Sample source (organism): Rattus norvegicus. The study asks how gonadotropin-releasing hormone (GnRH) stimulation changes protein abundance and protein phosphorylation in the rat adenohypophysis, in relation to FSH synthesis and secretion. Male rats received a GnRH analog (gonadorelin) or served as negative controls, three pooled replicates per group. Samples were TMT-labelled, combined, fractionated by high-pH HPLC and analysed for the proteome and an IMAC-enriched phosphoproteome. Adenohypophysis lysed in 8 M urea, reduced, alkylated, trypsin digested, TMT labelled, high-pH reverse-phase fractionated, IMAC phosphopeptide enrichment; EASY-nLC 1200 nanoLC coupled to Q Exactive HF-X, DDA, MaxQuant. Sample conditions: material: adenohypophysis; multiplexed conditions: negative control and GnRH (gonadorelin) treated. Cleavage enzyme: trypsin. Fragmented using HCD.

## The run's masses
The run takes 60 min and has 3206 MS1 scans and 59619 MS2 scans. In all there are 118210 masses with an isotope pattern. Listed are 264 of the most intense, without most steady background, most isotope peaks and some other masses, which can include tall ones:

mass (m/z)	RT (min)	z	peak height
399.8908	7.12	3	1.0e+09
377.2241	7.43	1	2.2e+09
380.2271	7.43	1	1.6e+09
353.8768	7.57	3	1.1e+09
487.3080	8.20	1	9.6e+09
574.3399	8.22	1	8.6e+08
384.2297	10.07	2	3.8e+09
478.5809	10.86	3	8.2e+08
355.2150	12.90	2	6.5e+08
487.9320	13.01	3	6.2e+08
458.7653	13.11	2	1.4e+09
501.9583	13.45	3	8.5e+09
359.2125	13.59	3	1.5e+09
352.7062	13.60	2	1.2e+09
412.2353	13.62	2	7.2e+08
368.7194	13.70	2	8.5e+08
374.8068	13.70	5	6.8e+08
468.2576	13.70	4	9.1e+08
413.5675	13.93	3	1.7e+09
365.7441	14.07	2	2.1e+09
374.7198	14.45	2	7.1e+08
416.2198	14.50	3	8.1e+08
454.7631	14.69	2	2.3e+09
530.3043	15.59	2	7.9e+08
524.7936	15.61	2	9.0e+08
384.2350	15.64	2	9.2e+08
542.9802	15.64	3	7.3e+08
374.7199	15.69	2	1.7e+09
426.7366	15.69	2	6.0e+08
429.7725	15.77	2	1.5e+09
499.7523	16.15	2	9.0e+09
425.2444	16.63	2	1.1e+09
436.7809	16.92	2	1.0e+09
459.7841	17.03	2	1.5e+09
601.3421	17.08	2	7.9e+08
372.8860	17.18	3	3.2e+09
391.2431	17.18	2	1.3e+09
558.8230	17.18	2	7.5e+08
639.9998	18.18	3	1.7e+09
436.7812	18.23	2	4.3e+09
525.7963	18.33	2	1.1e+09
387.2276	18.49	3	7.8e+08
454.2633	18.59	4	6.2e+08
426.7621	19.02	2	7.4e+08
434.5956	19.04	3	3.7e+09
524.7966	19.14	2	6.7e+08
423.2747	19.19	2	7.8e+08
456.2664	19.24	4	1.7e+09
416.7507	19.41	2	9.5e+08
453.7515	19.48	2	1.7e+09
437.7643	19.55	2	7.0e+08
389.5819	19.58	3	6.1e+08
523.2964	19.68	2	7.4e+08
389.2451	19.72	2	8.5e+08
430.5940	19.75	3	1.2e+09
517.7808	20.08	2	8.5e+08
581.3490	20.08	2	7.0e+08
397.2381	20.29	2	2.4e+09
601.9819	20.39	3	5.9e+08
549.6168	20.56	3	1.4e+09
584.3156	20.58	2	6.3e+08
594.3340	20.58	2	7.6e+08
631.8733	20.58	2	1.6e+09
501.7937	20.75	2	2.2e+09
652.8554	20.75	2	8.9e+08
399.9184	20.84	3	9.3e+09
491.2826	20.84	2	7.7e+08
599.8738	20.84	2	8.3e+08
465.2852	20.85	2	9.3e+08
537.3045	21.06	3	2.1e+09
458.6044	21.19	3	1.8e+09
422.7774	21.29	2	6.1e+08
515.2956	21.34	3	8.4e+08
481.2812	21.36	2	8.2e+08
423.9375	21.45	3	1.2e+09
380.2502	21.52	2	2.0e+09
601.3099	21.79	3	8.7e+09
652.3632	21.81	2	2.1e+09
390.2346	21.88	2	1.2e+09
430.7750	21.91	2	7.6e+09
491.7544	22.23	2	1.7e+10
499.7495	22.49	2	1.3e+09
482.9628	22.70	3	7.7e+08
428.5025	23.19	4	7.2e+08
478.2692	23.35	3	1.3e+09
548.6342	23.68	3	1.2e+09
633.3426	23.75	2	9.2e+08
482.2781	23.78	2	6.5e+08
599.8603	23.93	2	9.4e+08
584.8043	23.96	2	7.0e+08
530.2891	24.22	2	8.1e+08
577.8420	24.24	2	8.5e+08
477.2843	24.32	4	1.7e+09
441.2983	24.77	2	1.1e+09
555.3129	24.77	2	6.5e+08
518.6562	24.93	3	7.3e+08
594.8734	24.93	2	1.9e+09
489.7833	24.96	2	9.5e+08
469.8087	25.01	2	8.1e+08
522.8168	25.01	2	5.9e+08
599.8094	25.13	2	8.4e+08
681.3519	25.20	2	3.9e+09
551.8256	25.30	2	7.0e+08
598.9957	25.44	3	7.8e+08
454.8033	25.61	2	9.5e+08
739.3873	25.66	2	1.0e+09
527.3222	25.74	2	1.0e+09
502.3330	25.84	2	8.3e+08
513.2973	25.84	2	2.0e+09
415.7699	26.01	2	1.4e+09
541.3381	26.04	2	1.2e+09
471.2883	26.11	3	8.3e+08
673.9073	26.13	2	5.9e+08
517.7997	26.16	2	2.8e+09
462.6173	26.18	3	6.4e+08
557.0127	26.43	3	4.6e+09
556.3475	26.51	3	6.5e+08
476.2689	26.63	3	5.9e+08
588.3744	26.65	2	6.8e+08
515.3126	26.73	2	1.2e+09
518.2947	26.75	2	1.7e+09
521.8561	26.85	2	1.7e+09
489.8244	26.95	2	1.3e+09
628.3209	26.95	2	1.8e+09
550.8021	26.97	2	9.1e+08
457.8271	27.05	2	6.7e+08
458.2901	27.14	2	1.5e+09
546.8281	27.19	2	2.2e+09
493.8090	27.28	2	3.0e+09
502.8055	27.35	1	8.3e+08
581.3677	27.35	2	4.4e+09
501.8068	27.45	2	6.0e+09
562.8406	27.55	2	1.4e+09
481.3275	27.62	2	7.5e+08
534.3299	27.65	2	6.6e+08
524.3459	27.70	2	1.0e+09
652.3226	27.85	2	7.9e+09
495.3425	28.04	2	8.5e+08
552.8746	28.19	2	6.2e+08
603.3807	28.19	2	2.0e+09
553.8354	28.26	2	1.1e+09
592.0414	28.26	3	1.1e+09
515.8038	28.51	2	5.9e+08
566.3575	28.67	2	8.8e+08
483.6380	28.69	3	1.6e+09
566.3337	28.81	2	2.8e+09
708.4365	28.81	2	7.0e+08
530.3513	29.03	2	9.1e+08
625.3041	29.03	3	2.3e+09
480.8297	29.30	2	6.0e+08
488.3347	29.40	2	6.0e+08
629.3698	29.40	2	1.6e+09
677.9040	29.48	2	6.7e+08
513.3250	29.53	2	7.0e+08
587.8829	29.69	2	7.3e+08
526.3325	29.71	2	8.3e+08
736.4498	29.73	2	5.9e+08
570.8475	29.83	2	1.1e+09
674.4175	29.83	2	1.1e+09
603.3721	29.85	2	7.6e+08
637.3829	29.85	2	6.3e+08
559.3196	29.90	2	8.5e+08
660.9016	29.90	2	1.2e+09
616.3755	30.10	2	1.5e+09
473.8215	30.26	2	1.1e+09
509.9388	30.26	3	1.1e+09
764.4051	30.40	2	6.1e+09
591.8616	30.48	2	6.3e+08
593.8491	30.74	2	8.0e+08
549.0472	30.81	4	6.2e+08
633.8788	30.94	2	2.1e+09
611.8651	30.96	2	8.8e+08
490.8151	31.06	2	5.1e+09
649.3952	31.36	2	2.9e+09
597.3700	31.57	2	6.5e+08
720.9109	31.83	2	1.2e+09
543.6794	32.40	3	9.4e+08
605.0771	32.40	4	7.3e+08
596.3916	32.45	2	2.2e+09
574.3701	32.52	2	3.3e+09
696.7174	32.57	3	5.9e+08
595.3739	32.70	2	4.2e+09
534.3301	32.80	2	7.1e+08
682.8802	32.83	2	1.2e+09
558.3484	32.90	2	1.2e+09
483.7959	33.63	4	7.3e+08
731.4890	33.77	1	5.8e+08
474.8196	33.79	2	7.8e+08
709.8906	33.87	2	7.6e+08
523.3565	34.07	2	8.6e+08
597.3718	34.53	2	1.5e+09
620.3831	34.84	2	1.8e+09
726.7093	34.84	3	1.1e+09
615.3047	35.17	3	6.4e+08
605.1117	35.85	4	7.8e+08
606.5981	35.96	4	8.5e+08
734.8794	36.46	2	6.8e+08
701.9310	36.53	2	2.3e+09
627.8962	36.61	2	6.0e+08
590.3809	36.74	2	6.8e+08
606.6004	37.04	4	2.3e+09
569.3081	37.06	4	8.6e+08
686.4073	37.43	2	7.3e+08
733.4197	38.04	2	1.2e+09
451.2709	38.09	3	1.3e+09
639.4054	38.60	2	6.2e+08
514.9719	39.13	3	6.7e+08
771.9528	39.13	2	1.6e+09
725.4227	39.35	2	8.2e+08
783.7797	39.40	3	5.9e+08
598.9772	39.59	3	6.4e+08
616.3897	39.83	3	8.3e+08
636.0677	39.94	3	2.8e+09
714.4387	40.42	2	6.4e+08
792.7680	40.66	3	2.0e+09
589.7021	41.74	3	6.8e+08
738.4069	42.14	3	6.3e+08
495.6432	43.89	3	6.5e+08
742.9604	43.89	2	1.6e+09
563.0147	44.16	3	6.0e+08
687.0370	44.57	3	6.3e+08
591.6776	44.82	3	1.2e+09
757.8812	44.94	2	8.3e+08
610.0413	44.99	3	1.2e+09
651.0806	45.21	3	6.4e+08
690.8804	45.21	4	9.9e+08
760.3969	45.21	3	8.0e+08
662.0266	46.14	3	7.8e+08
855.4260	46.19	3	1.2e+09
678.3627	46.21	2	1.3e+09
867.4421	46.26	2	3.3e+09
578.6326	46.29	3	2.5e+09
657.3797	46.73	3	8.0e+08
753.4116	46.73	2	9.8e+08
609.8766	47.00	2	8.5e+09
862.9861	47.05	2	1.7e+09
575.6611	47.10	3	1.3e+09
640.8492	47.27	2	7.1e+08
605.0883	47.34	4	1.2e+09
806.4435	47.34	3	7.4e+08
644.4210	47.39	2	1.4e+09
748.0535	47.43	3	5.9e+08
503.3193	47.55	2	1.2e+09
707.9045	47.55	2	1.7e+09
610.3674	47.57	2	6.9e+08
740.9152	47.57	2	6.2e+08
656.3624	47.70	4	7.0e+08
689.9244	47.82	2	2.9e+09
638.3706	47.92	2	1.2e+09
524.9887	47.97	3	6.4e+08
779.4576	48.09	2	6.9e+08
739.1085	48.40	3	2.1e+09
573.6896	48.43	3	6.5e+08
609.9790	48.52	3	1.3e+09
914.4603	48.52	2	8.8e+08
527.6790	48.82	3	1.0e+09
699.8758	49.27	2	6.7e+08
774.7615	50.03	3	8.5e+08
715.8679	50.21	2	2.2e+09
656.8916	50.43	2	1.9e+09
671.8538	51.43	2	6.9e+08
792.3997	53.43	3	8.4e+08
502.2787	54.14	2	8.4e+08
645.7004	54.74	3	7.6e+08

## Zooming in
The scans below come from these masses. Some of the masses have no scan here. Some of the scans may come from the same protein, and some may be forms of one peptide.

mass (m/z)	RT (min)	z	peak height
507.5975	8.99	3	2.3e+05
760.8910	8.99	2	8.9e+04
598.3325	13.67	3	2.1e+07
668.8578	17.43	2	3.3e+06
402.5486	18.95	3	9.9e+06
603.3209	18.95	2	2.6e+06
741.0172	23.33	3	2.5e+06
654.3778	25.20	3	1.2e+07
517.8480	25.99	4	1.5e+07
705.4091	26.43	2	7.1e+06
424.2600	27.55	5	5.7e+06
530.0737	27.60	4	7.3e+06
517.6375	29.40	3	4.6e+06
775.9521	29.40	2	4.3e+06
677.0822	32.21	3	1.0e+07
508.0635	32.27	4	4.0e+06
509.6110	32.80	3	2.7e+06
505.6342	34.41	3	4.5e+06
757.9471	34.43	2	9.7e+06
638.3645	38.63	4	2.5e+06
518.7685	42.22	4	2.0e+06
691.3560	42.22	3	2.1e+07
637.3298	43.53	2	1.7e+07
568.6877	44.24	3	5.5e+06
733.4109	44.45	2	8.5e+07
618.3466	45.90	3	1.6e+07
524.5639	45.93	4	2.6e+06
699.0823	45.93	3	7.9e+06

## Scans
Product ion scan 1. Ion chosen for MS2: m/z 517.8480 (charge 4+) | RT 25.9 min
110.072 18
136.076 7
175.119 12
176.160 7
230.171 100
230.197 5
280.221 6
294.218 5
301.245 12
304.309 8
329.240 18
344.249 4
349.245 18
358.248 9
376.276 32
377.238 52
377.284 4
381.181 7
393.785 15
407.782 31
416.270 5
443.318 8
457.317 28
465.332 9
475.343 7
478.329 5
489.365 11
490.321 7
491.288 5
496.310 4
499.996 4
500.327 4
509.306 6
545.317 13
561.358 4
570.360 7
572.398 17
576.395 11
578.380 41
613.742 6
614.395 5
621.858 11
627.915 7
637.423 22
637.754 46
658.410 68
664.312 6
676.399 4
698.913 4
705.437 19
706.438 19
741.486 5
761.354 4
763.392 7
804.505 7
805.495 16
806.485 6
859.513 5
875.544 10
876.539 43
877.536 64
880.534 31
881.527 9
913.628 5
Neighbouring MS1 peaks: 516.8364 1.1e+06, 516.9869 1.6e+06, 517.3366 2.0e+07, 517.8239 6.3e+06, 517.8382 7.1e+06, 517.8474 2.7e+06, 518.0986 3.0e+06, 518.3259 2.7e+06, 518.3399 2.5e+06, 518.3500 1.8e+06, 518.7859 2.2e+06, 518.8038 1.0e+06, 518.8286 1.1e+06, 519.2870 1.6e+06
Explained peaks: 230.171 (cleaved tag), 294.218 (b1²⁺), 349.245 (b2-H2O²⁺), 358.248 (b2²⁺), 376.276 (y1), 407.782 (b3²⁺), 457.317 (b4²⁺), 465.332 (y4²⁺), 475.343 (y2), 561.358 (b6-H2O²⁺), 570.360 (b6²⁺), 572.398 (y3), 578.380 (y6²⁺), 627.915 (y7²⁺), 741.486 (y9²⁺), 913.628 (b4)
Sequence: (tmt)-K(tmt)QVVPEK(tmt)PVK(tmt)
Estimated confidence: confident, 99%

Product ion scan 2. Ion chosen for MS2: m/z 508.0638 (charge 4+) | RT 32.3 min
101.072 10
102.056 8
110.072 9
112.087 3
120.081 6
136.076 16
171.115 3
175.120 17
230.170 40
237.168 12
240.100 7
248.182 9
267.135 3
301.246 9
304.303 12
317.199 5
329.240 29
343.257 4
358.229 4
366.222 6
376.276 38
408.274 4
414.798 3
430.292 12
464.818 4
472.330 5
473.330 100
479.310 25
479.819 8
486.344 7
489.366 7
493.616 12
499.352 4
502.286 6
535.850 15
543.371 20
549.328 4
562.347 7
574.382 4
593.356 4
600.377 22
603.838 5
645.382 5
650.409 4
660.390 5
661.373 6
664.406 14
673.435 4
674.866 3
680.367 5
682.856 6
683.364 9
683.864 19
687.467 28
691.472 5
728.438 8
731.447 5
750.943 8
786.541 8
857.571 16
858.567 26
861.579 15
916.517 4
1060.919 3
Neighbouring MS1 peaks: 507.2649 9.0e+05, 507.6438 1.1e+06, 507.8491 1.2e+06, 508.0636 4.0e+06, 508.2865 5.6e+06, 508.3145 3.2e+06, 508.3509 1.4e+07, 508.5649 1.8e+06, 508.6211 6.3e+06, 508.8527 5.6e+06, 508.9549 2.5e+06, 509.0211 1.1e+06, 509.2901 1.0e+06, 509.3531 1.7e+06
Explained peaks: 101.072 (Q immonium), 102.056 (E immonium), 230.170 (cleaved tag), 237.168 (y2²⁺), 343.257 (b1), 376.276 (y1), 473.330 (y2), 479.310 (b4²⁺), 535.850 (b5²⁺), 574.382 (y3), 600.377 (b6²⁺), 664.406 (b7²⁺), 728.438 (b8²⁺)
Sequence: (tmt)-LK(tmt)QEIEQQTPK(tmt)
Estimated confidence: confident, 99%

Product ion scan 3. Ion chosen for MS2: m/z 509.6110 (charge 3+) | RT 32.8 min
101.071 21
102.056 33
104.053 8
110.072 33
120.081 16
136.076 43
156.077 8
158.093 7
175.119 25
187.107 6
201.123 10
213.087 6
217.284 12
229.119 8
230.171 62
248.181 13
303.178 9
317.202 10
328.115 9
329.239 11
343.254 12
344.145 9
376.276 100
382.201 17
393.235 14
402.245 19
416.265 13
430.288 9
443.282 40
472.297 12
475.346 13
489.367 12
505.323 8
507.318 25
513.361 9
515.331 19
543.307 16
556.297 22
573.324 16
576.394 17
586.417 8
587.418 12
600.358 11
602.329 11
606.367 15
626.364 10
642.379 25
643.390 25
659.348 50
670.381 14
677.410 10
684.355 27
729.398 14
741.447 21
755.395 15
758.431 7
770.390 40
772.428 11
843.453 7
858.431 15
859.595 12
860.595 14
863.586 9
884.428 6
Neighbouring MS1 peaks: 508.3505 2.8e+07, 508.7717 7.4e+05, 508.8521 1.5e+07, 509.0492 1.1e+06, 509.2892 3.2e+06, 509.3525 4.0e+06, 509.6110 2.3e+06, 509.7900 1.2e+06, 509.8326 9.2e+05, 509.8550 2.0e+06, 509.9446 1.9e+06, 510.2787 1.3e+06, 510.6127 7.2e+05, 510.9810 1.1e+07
Explained peaks: 101.071 (Q immonium), 102.056 (E immonium), 136.076 (Y immonium), 158.093 (y1-NH3), 175.119 (y1), 230.171 (cleaved tag), 303.178 (y2), 393.235 (b1), 402.245 (y3), 515.331 (y4), 556.297 (b2), 626.364 (y5-NH3), 643.390 (y5), 684.355 (b3), 755.395 (b4), 772.428 (y6), 884.428 (b5)
Sequence: (tmt)-YYQAEQLVQR
Estimated confidence: confident, 99%
Likely interfering peptide: (tmt)-VNPDDVGGEALGR (3+), giving 416.265 (y4), 443.282 (b2), 602.329 (y6), 659.348 (y7), 770.390 (b5)

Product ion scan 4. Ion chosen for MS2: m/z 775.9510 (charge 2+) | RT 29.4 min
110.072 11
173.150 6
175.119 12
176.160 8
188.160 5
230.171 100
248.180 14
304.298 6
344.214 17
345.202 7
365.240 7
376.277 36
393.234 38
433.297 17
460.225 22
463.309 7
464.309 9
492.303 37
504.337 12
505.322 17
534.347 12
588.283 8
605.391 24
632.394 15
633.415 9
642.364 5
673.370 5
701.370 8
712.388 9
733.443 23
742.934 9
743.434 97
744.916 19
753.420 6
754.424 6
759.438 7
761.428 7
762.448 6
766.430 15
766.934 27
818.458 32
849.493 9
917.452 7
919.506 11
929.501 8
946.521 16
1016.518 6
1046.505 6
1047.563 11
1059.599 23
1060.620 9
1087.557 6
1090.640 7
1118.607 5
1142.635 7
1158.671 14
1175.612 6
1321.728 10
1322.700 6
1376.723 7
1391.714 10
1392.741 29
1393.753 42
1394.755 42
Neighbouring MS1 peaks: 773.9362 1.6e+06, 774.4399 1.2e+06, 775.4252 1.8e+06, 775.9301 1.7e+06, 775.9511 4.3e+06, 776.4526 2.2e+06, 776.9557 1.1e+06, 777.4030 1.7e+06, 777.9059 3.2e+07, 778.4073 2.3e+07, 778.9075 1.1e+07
Explained peaks: 230.171 (cleaved tag), 365.240 (a1), 376.277 (y1), 393.234 (b1), 433.297 (y2), 464.309 (a2), 492.303 (b2), 504.337 (y3), 605.391 (b3), 632.394 (y4), 733.443 (b4), 743.434 (y5-H2O), 761.428 (y5), 818.458 (y6), 919.506 (b6), 929.501 (y7-NH3), 946.521 (y7), 1047.563 (b7), 1059.599 (y8), 1118.607 (b8), 1158.671 (y9), 1175.612 (b9)
Sequence: (tmt)-YVLQGEQAGK(tmt)
Estimated confidence: confident, 99%

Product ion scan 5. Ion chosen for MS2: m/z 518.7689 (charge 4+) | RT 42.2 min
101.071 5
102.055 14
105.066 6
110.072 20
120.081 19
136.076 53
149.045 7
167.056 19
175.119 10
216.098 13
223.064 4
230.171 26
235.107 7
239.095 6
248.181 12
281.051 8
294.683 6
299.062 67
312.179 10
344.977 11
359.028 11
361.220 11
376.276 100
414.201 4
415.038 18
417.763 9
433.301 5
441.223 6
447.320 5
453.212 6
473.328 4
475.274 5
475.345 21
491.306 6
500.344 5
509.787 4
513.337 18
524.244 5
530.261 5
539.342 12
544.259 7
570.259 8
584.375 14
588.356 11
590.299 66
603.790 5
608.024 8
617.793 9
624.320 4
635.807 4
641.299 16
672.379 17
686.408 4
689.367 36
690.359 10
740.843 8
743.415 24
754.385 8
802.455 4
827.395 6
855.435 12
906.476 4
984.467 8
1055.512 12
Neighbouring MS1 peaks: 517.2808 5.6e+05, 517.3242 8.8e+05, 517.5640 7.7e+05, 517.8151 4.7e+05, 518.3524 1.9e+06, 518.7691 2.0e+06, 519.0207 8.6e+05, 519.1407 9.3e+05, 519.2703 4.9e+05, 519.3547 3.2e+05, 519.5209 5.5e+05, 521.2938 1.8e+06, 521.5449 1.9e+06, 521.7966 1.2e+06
Explained peaks: 101.071 (Q immonium), 102.055 (E immonium), 110.072 (H immonium), 175.119 (y1), 230.171 (cleaved tag), 312.179 (y2), 441.223 (y3), 475.274 (b3), 570.259 (y4), 590.299 (b4), 635.807 (y11²⁺), 641.299 (y5), 689.367 (b5), 754.385 (y6), 802.455 (b6), 855.435 (y7), 984.467 (y8), 1055.512 (y9)
Sequence: (tmt)-GTSDVLSQAETLAEEHR
Estimated confidence: confident, 99%

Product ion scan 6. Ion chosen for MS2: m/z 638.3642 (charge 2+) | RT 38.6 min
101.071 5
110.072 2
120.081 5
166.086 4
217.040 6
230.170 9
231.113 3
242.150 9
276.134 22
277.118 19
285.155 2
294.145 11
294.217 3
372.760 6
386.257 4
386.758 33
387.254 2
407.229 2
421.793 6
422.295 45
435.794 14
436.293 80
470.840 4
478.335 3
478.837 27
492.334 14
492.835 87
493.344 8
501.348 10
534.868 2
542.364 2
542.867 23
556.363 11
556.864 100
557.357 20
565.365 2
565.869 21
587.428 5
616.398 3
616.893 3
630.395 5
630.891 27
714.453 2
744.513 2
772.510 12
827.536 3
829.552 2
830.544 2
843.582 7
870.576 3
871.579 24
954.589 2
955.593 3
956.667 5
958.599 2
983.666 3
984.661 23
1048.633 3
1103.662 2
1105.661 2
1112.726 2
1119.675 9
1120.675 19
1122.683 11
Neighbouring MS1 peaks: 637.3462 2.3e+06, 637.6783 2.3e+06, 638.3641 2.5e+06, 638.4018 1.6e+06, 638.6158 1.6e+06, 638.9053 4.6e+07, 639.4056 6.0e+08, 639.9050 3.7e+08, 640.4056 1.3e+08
Explained peaks: -
Sequence: not identified

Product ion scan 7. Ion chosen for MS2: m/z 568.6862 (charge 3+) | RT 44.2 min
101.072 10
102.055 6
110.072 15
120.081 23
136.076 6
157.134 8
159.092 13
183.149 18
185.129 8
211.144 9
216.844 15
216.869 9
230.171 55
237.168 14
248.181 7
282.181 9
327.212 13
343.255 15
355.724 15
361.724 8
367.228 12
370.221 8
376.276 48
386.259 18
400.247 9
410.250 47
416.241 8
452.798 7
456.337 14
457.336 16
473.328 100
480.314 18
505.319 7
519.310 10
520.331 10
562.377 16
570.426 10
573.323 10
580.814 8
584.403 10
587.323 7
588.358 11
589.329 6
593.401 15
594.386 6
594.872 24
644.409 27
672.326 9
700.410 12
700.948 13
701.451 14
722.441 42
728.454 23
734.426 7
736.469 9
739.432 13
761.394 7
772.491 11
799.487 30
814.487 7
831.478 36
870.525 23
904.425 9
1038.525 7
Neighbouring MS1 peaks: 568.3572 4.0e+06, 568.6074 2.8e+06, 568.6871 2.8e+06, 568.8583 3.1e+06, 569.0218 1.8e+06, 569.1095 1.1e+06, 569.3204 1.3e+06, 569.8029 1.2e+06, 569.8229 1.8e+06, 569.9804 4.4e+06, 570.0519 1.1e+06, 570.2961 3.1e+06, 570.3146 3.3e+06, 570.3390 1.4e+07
Explained peaks: 102.055 (E immonium), 110.072 (H immonium), 230.171 (cleaved tag), 237.168 (y2²⁺), 282.181 (PIA internal), 361.724 (b4²⁺), 367.228 (b1), 376.276 (y1), 410.250 (b5²⁺), 473.328 (y2), 480.314 (b2), 588.358 (y3), 593.401 (b3), 722.441 (b4)
Sequence: (tmt)-HLLEPIALDPK(tmt)
Estimated confidence: confident, 99%

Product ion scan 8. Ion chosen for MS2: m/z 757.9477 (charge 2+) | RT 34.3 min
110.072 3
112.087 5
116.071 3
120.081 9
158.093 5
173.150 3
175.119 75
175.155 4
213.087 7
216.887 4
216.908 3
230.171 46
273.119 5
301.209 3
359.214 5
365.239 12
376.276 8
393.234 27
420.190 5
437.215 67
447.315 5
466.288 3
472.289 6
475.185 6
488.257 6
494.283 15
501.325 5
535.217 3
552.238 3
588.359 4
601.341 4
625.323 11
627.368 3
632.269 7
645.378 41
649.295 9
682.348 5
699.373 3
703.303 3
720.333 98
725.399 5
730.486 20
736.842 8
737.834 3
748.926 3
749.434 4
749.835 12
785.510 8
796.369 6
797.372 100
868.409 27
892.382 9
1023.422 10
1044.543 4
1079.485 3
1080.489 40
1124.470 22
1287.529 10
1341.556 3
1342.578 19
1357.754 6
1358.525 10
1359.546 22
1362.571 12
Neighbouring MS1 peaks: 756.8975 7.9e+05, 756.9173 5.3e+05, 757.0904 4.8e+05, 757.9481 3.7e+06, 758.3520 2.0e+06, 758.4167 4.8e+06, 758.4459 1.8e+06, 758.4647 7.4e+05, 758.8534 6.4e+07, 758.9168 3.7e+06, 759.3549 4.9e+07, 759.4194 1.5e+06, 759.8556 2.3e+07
Explained peaks: 230.171 (cleaved tag), 359.214 (b1), 376.276 (y1), 447.315 (y2), 488.257 (b2), 601.341 (b3), 749.434 (precursor-NH3²⁺), 785.510 (y5)
Sequence: (tmt)-EEIEPLQAK(tmt)
Estimated confidence: likely, 75%
Likely interfering peptide: (tmt)-YTMGDAPDFDR (2+), giving 175.119 (y1), 437.215 (y3), 494.283 (b2), 552.238 (y4), 625.323 (b3), 649.295 (y5), 682.348 (b4), 720.333 (y6), 797.372 (b5), 868.409 (b6), 892.382 (y8), 1023.422 (y9), 1080.489 (b8), 1124.470 (y10), 1342.578 (b10)

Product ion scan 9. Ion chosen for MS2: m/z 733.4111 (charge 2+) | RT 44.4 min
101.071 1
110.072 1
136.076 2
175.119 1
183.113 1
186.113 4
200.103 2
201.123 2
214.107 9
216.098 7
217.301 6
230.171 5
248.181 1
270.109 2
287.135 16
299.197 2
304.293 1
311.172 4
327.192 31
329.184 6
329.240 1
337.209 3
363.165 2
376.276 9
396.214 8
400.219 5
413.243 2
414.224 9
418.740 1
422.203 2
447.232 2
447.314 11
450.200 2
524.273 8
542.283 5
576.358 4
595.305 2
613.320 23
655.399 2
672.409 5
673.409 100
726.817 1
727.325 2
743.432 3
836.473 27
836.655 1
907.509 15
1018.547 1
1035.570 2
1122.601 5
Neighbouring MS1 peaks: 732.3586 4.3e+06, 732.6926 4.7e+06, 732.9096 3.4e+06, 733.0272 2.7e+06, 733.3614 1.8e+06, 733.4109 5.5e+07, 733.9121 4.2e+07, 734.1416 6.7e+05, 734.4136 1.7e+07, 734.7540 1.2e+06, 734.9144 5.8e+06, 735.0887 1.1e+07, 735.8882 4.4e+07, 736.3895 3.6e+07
Explained peaks: -
Sequence: no reliable match

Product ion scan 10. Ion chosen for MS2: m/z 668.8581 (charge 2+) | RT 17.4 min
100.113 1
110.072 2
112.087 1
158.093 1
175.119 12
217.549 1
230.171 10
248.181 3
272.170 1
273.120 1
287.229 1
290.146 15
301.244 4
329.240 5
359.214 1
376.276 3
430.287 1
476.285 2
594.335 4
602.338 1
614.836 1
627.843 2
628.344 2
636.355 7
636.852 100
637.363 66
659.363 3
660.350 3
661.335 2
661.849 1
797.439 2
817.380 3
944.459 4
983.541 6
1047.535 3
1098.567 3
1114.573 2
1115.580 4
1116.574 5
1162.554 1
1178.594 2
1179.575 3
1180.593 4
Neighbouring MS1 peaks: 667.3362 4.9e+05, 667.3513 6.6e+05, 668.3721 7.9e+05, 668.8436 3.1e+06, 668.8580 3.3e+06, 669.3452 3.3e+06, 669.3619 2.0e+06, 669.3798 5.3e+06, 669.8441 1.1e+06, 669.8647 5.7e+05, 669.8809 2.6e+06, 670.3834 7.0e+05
Explained peaks: 112.087 (R-NH3 immonium), 158.093 (y1-NH3), 175.119 (y1), 230.171 (cleaved tag), 301.244 (a1), 329.240 (b1), 476.285 (y4), 660.350 (precursor-NH3²⁺), 797.439 (b5-CH4SO)
Sequence: (tmt)-VQM(ox)QELSTR
Estimated confidence: probable, 90%

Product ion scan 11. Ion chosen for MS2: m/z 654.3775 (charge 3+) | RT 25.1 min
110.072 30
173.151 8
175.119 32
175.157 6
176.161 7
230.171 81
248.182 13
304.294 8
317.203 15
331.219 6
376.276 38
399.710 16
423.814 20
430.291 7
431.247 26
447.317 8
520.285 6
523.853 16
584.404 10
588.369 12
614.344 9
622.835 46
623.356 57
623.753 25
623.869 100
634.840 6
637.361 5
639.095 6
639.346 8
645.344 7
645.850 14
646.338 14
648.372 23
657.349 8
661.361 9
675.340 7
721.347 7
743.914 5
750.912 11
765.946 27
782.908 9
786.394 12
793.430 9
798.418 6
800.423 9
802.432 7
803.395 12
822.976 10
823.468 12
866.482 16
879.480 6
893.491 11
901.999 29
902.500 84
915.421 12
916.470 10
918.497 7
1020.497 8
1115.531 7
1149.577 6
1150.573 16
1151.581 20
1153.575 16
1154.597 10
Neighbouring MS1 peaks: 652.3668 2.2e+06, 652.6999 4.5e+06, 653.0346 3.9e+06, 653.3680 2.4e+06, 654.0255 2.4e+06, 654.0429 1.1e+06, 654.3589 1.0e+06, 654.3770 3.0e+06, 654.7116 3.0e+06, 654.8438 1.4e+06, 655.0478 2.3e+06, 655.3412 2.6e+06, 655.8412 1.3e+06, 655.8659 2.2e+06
Explained peaks: 230.171 (cleaved tag), 317.203 (b1), 376.276 (y1), 423.814 (y3²⁺), 431.247 (b2), 523.853 (y5²⁺), 588.369 (y6²⁺), 648.372 (precursor-H2O³⁺), 657.349 (b4), 765.946 (y9²⁺), 786.394 (b5), 793.430 (b10²⁺), 822.976 (y10²⁺), 915.421 (b6)
Sequence: (tmt)-SNPEEEAELK(tmt)K(tmt)
Estimated confidence: confident, 99%

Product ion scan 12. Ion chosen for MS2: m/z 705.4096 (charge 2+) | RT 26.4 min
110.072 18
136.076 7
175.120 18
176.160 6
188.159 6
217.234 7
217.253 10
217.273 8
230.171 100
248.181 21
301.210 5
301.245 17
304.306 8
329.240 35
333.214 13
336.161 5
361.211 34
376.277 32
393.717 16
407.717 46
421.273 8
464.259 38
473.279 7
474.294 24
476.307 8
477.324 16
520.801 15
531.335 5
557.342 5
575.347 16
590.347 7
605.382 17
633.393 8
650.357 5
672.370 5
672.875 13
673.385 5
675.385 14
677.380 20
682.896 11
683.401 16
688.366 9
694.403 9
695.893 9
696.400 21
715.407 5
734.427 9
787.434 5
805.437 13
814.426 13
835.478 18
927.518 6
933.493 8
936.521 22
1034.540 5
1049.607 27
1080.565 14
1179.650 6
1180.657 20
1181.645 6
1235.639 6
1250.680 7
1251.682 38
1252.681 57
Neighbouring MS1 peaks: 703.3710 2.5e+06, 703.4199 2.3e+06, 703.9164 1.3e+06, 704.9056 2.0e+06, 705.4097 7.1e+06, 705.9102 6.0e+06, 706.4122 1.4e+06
Explained peaks: 230.171 (cleaved tag), 333.214 (a1), 361.211 (b1), 376.277 (y1), 474.294 (b2), 477.324 (y2), 575.347 (b3), 605.382 (y3), 696.400 (precursor-H2O²⁺), 734.427 (y4), 805.437 (b5), 835.478 (y5), 933.493 (b6), 936.521 (y6), 1034.540 (b7), 1049.607 (y7)
Sequence: (tmt)-MLTTEQTK(tmt)
Estimated confidence: confident, 99%

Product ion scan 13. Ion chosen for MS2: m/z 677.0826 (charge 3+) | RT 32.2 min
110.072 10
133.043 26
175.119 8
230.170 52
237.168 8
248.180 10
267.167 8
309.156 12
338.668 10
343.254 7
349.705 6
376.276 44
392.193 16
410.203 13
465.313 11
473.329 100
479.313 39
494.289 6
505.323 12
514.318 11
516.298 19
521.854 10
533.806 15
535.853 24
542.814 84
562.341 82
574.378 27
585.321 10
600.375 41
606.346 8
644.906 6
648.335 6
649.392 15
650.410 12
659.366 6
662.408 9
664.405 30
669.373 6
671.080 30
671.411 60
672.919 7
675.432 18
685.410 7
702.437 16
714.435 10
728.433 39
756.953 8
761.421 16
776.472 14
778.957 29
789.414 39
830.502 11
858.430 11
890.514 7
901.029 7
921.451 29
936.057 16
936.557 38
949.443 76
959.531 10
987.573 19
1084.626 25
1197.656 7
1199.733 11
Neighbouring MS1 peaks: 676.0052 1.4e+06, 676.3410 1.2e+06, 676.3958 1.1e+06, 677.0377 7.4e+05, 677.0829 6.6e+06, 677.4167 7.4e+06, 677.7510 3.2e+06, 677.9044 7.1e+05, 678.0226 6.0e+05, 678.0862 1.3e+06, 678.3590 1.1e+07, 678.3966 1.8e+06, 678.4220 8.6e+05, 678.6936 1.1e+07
The same neutral mass as scan 2, at another charge and at about the same time. Recurring here: that scan's b5²⁺, b6²⁺, b7²⁺, b8²⁺, y1, y2, y2²⁺ and y3.
Explained peaks: 230.170 (cleaved tag), 237.168 (y2²⁺), 343.254 (b1), 376.276 (y1), 473.329 (y2), 479.313 (b4²⁺), 535.853 (b5²⁺), 574.378 (y3), 600.375 (b6²⁺), 664.405 (b7²⁺), 671.080 (precursor-H2O³⁺), 671.411 (precursor-NH3³⁺), 685.410 (y4-NH3), 702.437 (y4), 728.433 (b8²⁺), 778.957 (b9²⁺), 830.502 (y5), 959.531 (y6), 1199.733 (b6)
Sequence: (tmt)-LK(tmt)QEIEQQTPK(tmt)
Estimated confidence: confident, 99%

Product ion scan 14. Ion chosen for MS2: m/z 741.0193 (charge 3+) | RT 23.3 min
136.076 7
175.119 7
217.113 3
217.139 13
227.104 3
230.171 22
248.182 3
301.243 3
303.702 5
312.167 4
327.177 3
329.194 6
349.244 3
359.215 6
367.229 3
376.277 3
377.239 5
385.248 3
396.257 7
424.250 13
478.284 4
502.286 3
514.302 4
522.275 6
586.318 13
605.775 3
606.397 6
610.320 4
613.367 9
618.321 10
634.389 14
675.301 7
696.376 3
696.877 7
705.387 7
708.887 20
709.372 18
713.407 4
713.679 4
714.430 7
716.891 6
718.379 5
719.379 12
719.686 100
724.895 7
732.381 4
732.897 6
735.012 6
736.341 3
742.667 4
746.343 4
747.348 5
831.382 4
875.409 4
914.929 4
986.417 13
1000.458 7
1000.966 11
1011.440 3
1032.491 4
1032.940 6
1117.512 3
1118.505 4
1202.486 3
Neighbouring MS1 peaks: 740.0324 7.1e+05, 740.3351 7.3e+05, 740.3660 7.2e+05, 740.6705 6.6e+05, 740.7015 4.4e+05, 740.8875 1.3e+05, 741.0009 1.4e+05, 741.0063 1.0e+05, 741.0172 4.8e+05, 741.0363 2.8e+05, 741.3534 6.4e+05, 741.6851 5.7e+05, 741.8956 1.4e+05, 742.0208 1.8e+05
Explained peaks: 136.076 (Y immonium), 175.119 (y1), 230.171 (cleaved tag), 312.167 (y3-NH3), 329.194 (y3), 359.215 (b1), 522.275 (b2), 586.318 (y9-CH4SO²⁺), 618.321 (y9²⁺), 719.686 (precursor-CH4SO³⁺), 735.012 (precursor-H2O³⁺), 986.417 (b5), 1202.486 (b7)
Sequence: (tmt)-EYW(diox)MDSEGEM(ox)K(tmt)PGR
Estimated confidence: unlikely, 30%
Lower-ranked matches: (tmt)-EYWM(diox)DSEGEM(ox)K(tmt)PGR (unlikely, 5%)

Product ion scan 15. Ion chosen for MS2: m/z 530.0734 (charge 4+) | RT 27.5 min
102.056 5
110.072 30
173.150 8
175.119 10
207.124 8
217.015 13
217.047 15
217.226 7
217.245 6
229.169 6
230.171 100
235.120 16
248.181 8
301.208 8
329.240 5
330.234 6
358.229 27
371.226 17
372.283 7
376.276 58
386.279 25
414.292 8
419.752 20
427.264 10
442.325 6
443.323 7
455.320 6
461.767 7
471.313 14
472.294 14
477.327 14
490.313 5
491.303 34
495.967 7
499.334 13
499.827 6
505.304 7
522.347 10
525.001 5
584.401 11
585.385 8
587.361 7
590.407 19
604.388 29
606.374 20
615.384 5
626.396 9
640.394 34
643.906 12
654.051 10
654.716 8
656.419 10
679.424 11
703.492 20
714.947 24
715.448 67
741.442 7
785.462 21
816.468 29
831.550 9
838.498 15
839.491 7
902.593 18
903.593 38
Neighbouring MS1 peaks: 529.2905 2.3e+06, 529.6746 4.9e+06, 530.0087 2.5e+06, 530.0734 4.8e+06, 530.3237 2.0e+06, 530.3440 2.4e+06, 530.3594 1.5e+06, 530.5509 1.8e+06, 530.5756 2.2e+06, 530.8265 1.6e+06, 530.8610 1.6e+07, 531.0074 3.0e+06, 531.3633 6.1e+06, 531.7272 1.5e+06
Explained peaks: 102.056 (E immonium), 110.072 (H immonium), 230.171 (cleaved tag), 371.226 (y4²⁺), 376.276 (y1), 419.752 (y5²⁺), 427.264 (b7³⁺), 461.767 (b6²⁺), 472.294 (b2), 491.303 (y2), 505.304 (b9³⁺), 585.385 (b3), 587.361 (y3-NH3), 604.388 (y3), 640.394 (b7²⁺), 656.419 (b4), 741.442 (y4), 785.462 (b5), 838.498 (y5)
Sequence: (tmt)-ELIAEHK(tmt)PHIDK(tmt)
Estimated confidence: confident, 99%

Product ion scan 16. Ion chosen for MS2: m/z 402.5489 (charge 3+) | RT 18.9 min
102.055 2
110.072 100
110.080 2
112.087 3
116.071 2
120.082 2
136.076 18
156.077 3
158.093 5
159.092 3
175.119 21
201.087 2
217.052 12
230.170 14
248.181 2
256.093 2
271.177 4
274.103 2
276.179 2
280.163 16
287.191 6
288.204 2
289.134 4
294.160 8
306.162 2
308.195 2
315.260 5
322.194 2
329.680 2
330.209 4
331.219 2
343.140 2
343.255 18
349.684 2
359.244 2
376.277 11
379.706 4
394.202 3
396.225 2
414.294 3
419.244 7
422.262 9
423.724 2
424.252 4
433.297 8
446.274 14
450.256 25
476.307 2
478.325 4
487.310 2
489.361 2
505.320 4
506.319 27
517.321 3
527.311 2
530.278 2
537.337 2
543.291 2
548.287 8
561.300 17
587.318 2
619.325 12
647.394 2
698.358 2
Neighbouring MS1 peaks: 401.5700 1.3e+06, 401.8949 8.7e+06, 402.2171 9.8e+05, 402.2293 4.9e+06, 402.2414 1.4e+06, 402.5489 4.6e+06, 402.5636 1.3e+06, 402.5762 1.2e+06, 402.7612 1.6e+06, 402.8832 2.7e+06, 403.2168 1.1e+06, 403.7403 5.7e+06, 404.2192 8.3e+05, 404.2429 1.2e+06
Explained peaks: 102.055 (E immonium), 110.072 (H immonium), 112.087 (R-NH3 immonium), 136.076 (Y immonium), 158.093 (y1-NH3), 175.119 (y1), 201.087 (AE internal), 230.170 (cleaved tag), 287.191 (b1), 289.134 (y2-NH3), 294.160 (b3²⁺), 306.162 (y2), 329.680 (b4²⁺), 394.202 (b5²⁺), 419.244 (y3), 422.262 (a2), 450.256 (b2), 530.278 (y4-H2O), 548.287 (y4), 587.318 (b3), 619.325 (y5)
Sequence: (tmt)-GYHAELMR
Estimated confidence: confident, 99%

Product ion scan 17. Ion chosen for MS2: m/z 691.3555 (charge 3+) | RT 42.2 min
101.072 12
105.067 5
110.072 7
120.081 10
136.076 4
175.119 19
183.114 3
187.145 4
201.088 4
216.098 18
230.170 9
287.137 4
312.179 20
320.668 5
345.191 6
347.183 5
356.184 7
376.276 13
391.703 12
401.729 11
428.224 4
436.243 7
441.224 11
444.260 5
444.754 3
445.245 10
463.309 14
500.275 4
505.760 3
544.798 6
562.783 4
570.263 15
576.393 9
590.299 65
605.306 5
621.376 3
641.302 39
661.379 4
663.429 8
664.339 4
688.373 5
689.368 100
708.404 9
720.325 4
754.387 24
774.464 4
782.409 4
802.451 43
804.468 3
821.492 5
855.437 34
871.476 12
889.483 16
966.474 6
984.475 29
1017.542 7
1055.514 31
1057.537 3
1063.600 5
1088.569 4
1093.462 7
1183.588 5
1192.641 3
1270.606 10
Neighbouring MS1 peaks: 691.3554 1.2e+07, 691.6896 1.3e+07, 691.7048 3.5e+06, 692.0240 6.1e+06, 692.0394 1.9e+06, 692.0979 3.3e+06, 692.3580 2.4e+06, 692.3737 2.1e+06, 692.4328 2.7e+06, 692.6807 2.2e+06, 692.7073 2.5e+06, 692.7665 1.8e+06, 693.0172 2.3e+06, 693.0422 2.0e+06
Same neutral mass as scan 5, at another charge and at about the same time. Shared peaks include that scan's y2, y3, y4, y5, y6, y7, y8 and y9.
Explained peaks: 101.072 (Q immonium), 110.072 (H immonium), 175.119 (y1), 201.088 (AE internal), 216.098 (SQ internal), 230.170 (cleaved tag), 287.137 (SQA internal), 312.179 (y2), 428.224 (y7²⁺), 441.224 (y3), 570.263 (y4), 590.299 (b4), 641.302 (y5), 689.368 (b5), 754.387 (y6), 802.451 (b6), 855.437 (y7), 871.476 (b7-H2O), 889.483 (b7), 966.474 (y8-H2O), 984.475 (y8), 1017.542 (b8), 1055.514 (y9), 1088.569 (b9), 1270.606 (y11)
Sequence: (tmt)-GTSDVLSQAETLAEEHR
Estimated confidence: confident, 99%

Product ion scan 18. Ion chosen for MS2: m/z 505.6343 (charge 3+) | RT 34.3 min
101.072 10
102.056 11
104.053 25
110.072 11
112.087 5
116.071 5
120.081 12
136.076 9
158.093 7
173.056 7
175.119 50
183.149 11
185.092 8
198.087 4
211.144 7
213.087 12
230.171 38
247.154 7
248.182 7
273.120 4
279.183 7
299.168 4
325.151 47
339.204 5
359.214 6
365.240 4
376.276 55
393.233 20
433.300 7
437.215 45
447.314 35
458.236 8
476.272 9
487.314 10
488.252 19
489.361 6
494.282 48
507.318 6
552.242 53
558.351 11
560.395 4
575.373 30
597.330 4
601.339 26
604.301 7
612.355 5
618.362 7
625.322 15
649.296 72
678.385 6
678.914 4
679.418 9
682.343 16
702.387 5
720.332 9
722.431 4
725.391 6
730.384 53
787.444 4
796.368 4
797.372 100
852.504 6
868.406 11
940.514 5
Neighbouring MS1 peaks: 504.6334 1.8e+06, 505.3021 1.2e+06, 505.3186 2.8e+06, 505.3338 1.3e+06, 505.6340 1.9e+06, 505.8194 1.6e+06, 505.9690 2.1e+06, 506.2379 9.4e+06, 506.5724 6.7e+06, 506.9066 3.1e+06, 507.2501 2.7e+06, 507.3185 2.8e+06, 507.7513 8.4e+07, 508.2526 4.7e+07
Explained peaks: 101.072 (Q immonium), 102.056 (E immonium), 230.171 (cleaved tag), 339.204 (PLQ internal), 359.214 (b1), 376.276 (y1), 447.314 (y2), 488.252 (b2), 558.351 (y3-NH3), 575.373 (y3), 601.339 (b3), 702.387 (a4), 730.384 (b4), 940.514 (b6)
Sequence: (tmt)-EEIEPLQAK(tmt)
Estimated confidence: confident, 99%

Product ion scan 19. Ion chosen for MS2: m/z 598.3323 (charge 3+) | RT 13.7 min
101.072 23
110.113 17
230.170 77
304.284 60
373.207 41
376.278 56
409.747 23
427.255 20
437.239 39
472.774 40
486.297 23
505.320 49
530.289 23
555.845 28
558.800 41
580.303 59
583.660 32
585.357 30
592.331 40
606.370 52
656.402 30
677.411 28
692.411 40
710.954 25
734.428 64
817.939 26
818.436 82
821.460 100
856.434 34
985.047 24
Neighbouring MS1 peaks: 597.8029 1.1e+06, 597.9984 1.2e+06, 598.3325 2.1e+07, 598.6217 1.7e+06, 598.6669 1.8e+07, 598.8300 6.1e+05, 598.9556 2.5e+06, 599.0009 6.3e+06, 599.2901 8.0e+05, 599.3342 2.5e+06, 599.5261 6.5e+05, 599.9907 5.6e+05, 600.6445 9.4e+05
Explained peaks: 101.072 (Q immonium), 230.170 (cleaved tag), 373.207 (b4²⁺), 376.278 (y1), 437.239 (b5²⁺), 505.320 (y2), 530.289 (b7²⁺), 558.800 (b8²⁺), 592.331 (precursor-H2O³⁺), 606.370 (y3), 677.411 (y4), 734.428 (y5), 821.460 (y6), 856.434 (b5-NH3)
Sequence: (tmt)-TREEQVSGATEK(tmt)
Estimated confidence: confident, 99%

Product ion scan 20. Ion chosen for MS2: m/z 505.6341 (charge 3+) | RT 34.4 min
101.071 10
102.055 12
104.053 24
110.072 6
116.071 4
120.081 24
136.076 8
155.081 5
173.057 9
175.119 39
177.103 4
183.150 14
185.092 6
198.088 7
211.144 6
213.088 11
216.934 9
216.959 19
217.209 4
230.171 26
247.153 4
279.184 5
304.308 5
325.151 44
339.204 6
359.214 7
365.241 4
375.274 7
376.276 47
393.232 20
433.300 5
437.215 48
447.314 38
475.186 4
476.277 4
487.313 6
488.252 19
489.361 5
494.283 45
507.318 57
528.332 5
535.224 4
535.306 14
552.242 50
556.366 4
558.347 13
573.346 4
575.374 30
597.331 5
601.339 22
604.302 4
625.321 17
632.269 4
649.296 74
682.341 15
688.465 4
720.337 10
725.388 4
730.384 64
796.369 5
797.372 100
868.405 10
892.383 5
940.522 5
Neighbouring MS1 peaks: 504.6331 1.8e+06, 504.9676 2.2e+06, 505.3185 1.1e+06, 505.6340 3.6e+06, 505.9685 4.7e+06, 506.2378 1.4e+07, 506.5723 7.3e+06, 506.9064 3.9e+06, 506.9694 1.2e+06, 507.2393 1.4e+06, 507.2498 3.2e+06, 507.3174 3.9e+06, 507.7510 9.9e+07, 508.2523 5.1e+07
The same precursor as scan 18 and at about the same time. The peaks in common include that scan's b1, b2, b3, b4, b6, y1, y2 and y3.
Explained peaks: 101.071 (Q immonium), 102.055 (E immonium), 230.171 (cleaved tag), 339.204 (PLQ internal), 359.214 (b1), 376.276 (y1), 447.314 (y2), 488.252 (b2), 558.347 (y3-NH3), 573.346 (a3), 575.374 (y3), 601.339 (b3), 730.384 (b4), 940.522 (b6)
Sequence: (tmt)-EEIEPLQAK(tmt)
Estimated confidence: confident, 99%

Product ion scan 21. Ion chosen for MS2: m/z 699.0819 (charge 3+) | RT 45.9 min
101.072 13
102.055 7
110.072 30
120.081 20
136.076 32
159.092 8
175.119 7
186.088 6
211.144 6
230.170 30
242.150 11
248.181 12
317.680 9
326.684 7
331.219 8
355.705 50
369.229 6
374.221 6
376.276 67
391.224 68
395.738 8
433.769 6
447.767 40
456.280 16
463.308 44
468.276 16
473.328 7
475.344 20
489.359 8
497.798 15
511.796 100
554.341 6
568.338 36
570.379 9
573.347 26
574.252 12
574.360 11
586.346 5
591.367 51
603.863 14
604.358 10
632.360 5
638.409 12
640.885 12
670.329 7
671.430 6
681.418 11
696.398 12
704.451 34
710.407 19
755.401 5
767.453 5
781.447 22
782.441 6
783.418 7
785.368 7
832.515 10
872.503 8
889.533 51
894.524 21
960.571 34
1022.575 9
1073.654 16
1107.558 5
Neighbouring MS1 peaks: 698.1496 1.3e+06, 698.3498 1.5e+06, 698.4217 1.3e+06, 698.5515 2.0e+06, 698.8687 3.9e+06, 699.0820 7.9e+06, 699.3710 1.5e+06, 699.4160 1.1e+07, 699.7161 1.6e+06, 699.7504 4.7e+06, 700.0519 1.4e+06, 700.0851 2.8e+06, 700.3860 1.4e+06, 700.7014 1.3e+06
Explained peaks: 101.072 (Q immonium), 102.055 (E immonium), 110.072 (H immonium), 186.088 (GQ internal), 230.170 (cleaved tag), 242.150 (LQ internal), 331.219 (b1), 355.705 (b4²⁺), 376.276 (y1), 391.224 (b5²⁺), 447.767 (b6²⁺), 463.308 (y2), 511.796 (b7²⁺), 568.338 (b8²⁺), 573.347 (b3), 591.367 (y3), 603.863 (b9²⁺), 632.360 (b10²⁺), 696.398 (b11²⁺), 704.451 (y4), 710.407 (b4), 781.447 (b5), 832.515 (y5), 872.503 (y6-NH3), 889.533 (y6), 894.524 (b6), 960.571 (y7), 1022.575 (b7), 1073.654 (y8)
Sequence: (tmt)-TLEHALQLAGQLQSK(tmt)
Estimated confidence: confident, 99%

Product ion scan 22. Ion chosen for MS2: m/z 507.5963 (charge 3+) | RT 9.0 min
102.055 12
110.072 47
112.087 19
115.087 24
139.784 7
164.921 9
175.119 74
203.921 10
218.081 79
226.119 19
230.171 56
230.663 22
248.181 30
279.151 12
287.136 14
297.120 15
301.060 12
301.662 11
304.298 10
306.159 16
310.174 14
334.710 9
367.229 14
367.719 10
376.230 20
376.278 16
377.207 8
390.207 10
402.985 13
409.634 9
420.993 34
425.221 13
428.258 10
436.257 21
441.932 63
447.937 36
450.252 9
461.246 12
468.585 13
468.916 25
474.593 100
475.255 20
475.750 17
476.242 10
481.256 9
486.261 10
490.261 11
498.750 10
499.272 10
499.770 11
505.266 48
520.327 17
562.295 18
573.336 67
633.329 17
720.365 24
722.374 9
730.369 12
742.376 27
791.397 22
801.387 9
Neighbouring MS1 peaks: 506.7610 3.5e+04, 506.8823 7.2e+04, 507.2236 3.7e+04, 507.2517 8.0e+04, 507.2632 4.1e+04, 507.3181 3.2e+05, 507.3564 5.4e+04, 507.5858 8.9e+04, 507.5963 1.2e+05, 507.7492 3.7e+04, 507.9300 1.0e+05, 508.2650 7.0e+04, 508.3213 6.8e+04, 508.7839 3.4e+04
Explained peaks: 112.087 (R-NH3 immonium), 175.119 (y1), 230.171 (cleaved tag), 377.207 (b1), 390.207 (y3), 461.246 (y4), 486.261 (precursor-CH4SO³⁺), 505.266 (b2), 562.295 (y5), 633.329 (y6), 720.365 (y7), 730.369 (b4), 791.397 (y8)
Sequence: (tmt)-M(ox)QPQASATASQR
Estimated confidence: confident, 99%

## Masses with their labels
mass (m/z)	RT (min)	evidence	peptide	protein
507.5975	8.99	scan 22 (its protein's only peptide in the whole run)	(tmt)-M(ox)QPQASATASQR	Slain2 (rests on one peptide)
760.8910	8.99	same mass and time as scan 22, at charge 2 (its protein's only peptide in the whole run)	(tmt)-M(ox)QPQASATASQR	Slain2 (rests on one peptide)
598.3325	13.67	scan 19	(tmt)-TREEQVSGATEK(tmt)	Dst
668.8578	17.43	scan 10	(tmt)-VQM(ox)QELSTR	Dst
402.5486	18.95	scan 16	(tmt)-GYHAELMR	Dst
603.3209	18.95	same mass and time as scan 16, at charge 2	(tmt)-GYHAELMR	Dst
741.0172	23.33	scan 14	(tmt)-EYW(diox)MDSEGEM(ox)K(tmt)PGR (only a guess)	Sub1, if the peptide is right
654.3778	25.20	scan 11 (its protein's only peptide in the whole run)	(tmt)-SNPEEEAELK(tmt)K(tmt)	Bag1 (rests on one peptide)
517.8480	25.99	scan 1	(tmt)-K(tmt)QVVPEK(tmt)PVK(tmt)	Sub1
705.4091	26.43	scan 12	(tmt)-MLTTEQTK(tmt)	Dst
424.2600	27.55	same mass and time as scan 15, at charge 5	(tmt)-ELIAEHK(tmt)PHIDK(tmt)	Dst
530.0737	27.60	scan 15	(tmt)-ELIAEHK(tmt)PHIDK(tmt)	Dst
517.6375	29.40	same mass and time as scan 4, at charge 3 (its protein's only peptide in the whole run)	(tmt)-YVLQGEQAGK(tmt)	Cdh5 (rests on one peptide)
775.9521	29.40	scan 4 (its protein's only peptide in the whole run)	(tmt)-YVLQGEQAGK(tmt)	Cdh5 (rests on one peptide)
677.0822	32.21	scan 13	(tmt)-LK(tmt)QEIEQQTPK(tmt)	Dst
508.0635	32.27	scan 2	(tmt)-LK(tmt)QEIEQQTPK(tmt)	Dst
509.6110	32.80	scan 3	(tmt)-YYQAEQLVQR	Dst
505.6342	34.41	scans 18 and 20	(tmt)-EEIEPLQAK(tmt)	Dst
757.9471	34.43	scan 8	(tmt)-EEIEPLQAK(tmt) (uncertain)	Dst, if the peptide is right
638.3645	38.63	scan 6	unlabelled	-
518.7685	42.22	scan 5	(tmt)-GTSDVLSQAETLAEEHR	Dst
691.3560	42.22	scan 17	(tmt)-GTSDVLSQAETLAEEHR	Dst
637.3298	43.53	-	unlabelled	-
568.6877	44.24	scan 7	(tmt)-HLLEPIALDPK(tmt)	Dst
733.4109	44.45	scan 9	unlabelled	-
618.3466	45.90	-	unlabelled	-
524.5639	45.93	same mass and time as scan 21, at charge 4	(tmt)-TLEHALQLAGQLQSK(tmt)	Dst
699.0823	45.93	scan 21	(tmt)-TLEHALQLAGQLQSK(tmt)	Dst

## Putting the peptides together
- Scans 2, 3, 5, 7, 10, 12, 13, 15, 16, 17, 18, 19, 20 and 21: 11 peptides of Dystonin (Dst, A0A8I5ZQD4). These scans cover residues 634-643, 667-674, 917-924, 4163-4173, 4875-4885, 5230-5246, 5364-5375, 5423-5431, 5806-5820, 6078-6089 and 6987-6995 of its 7701 residues. Scan 8 may belong here too.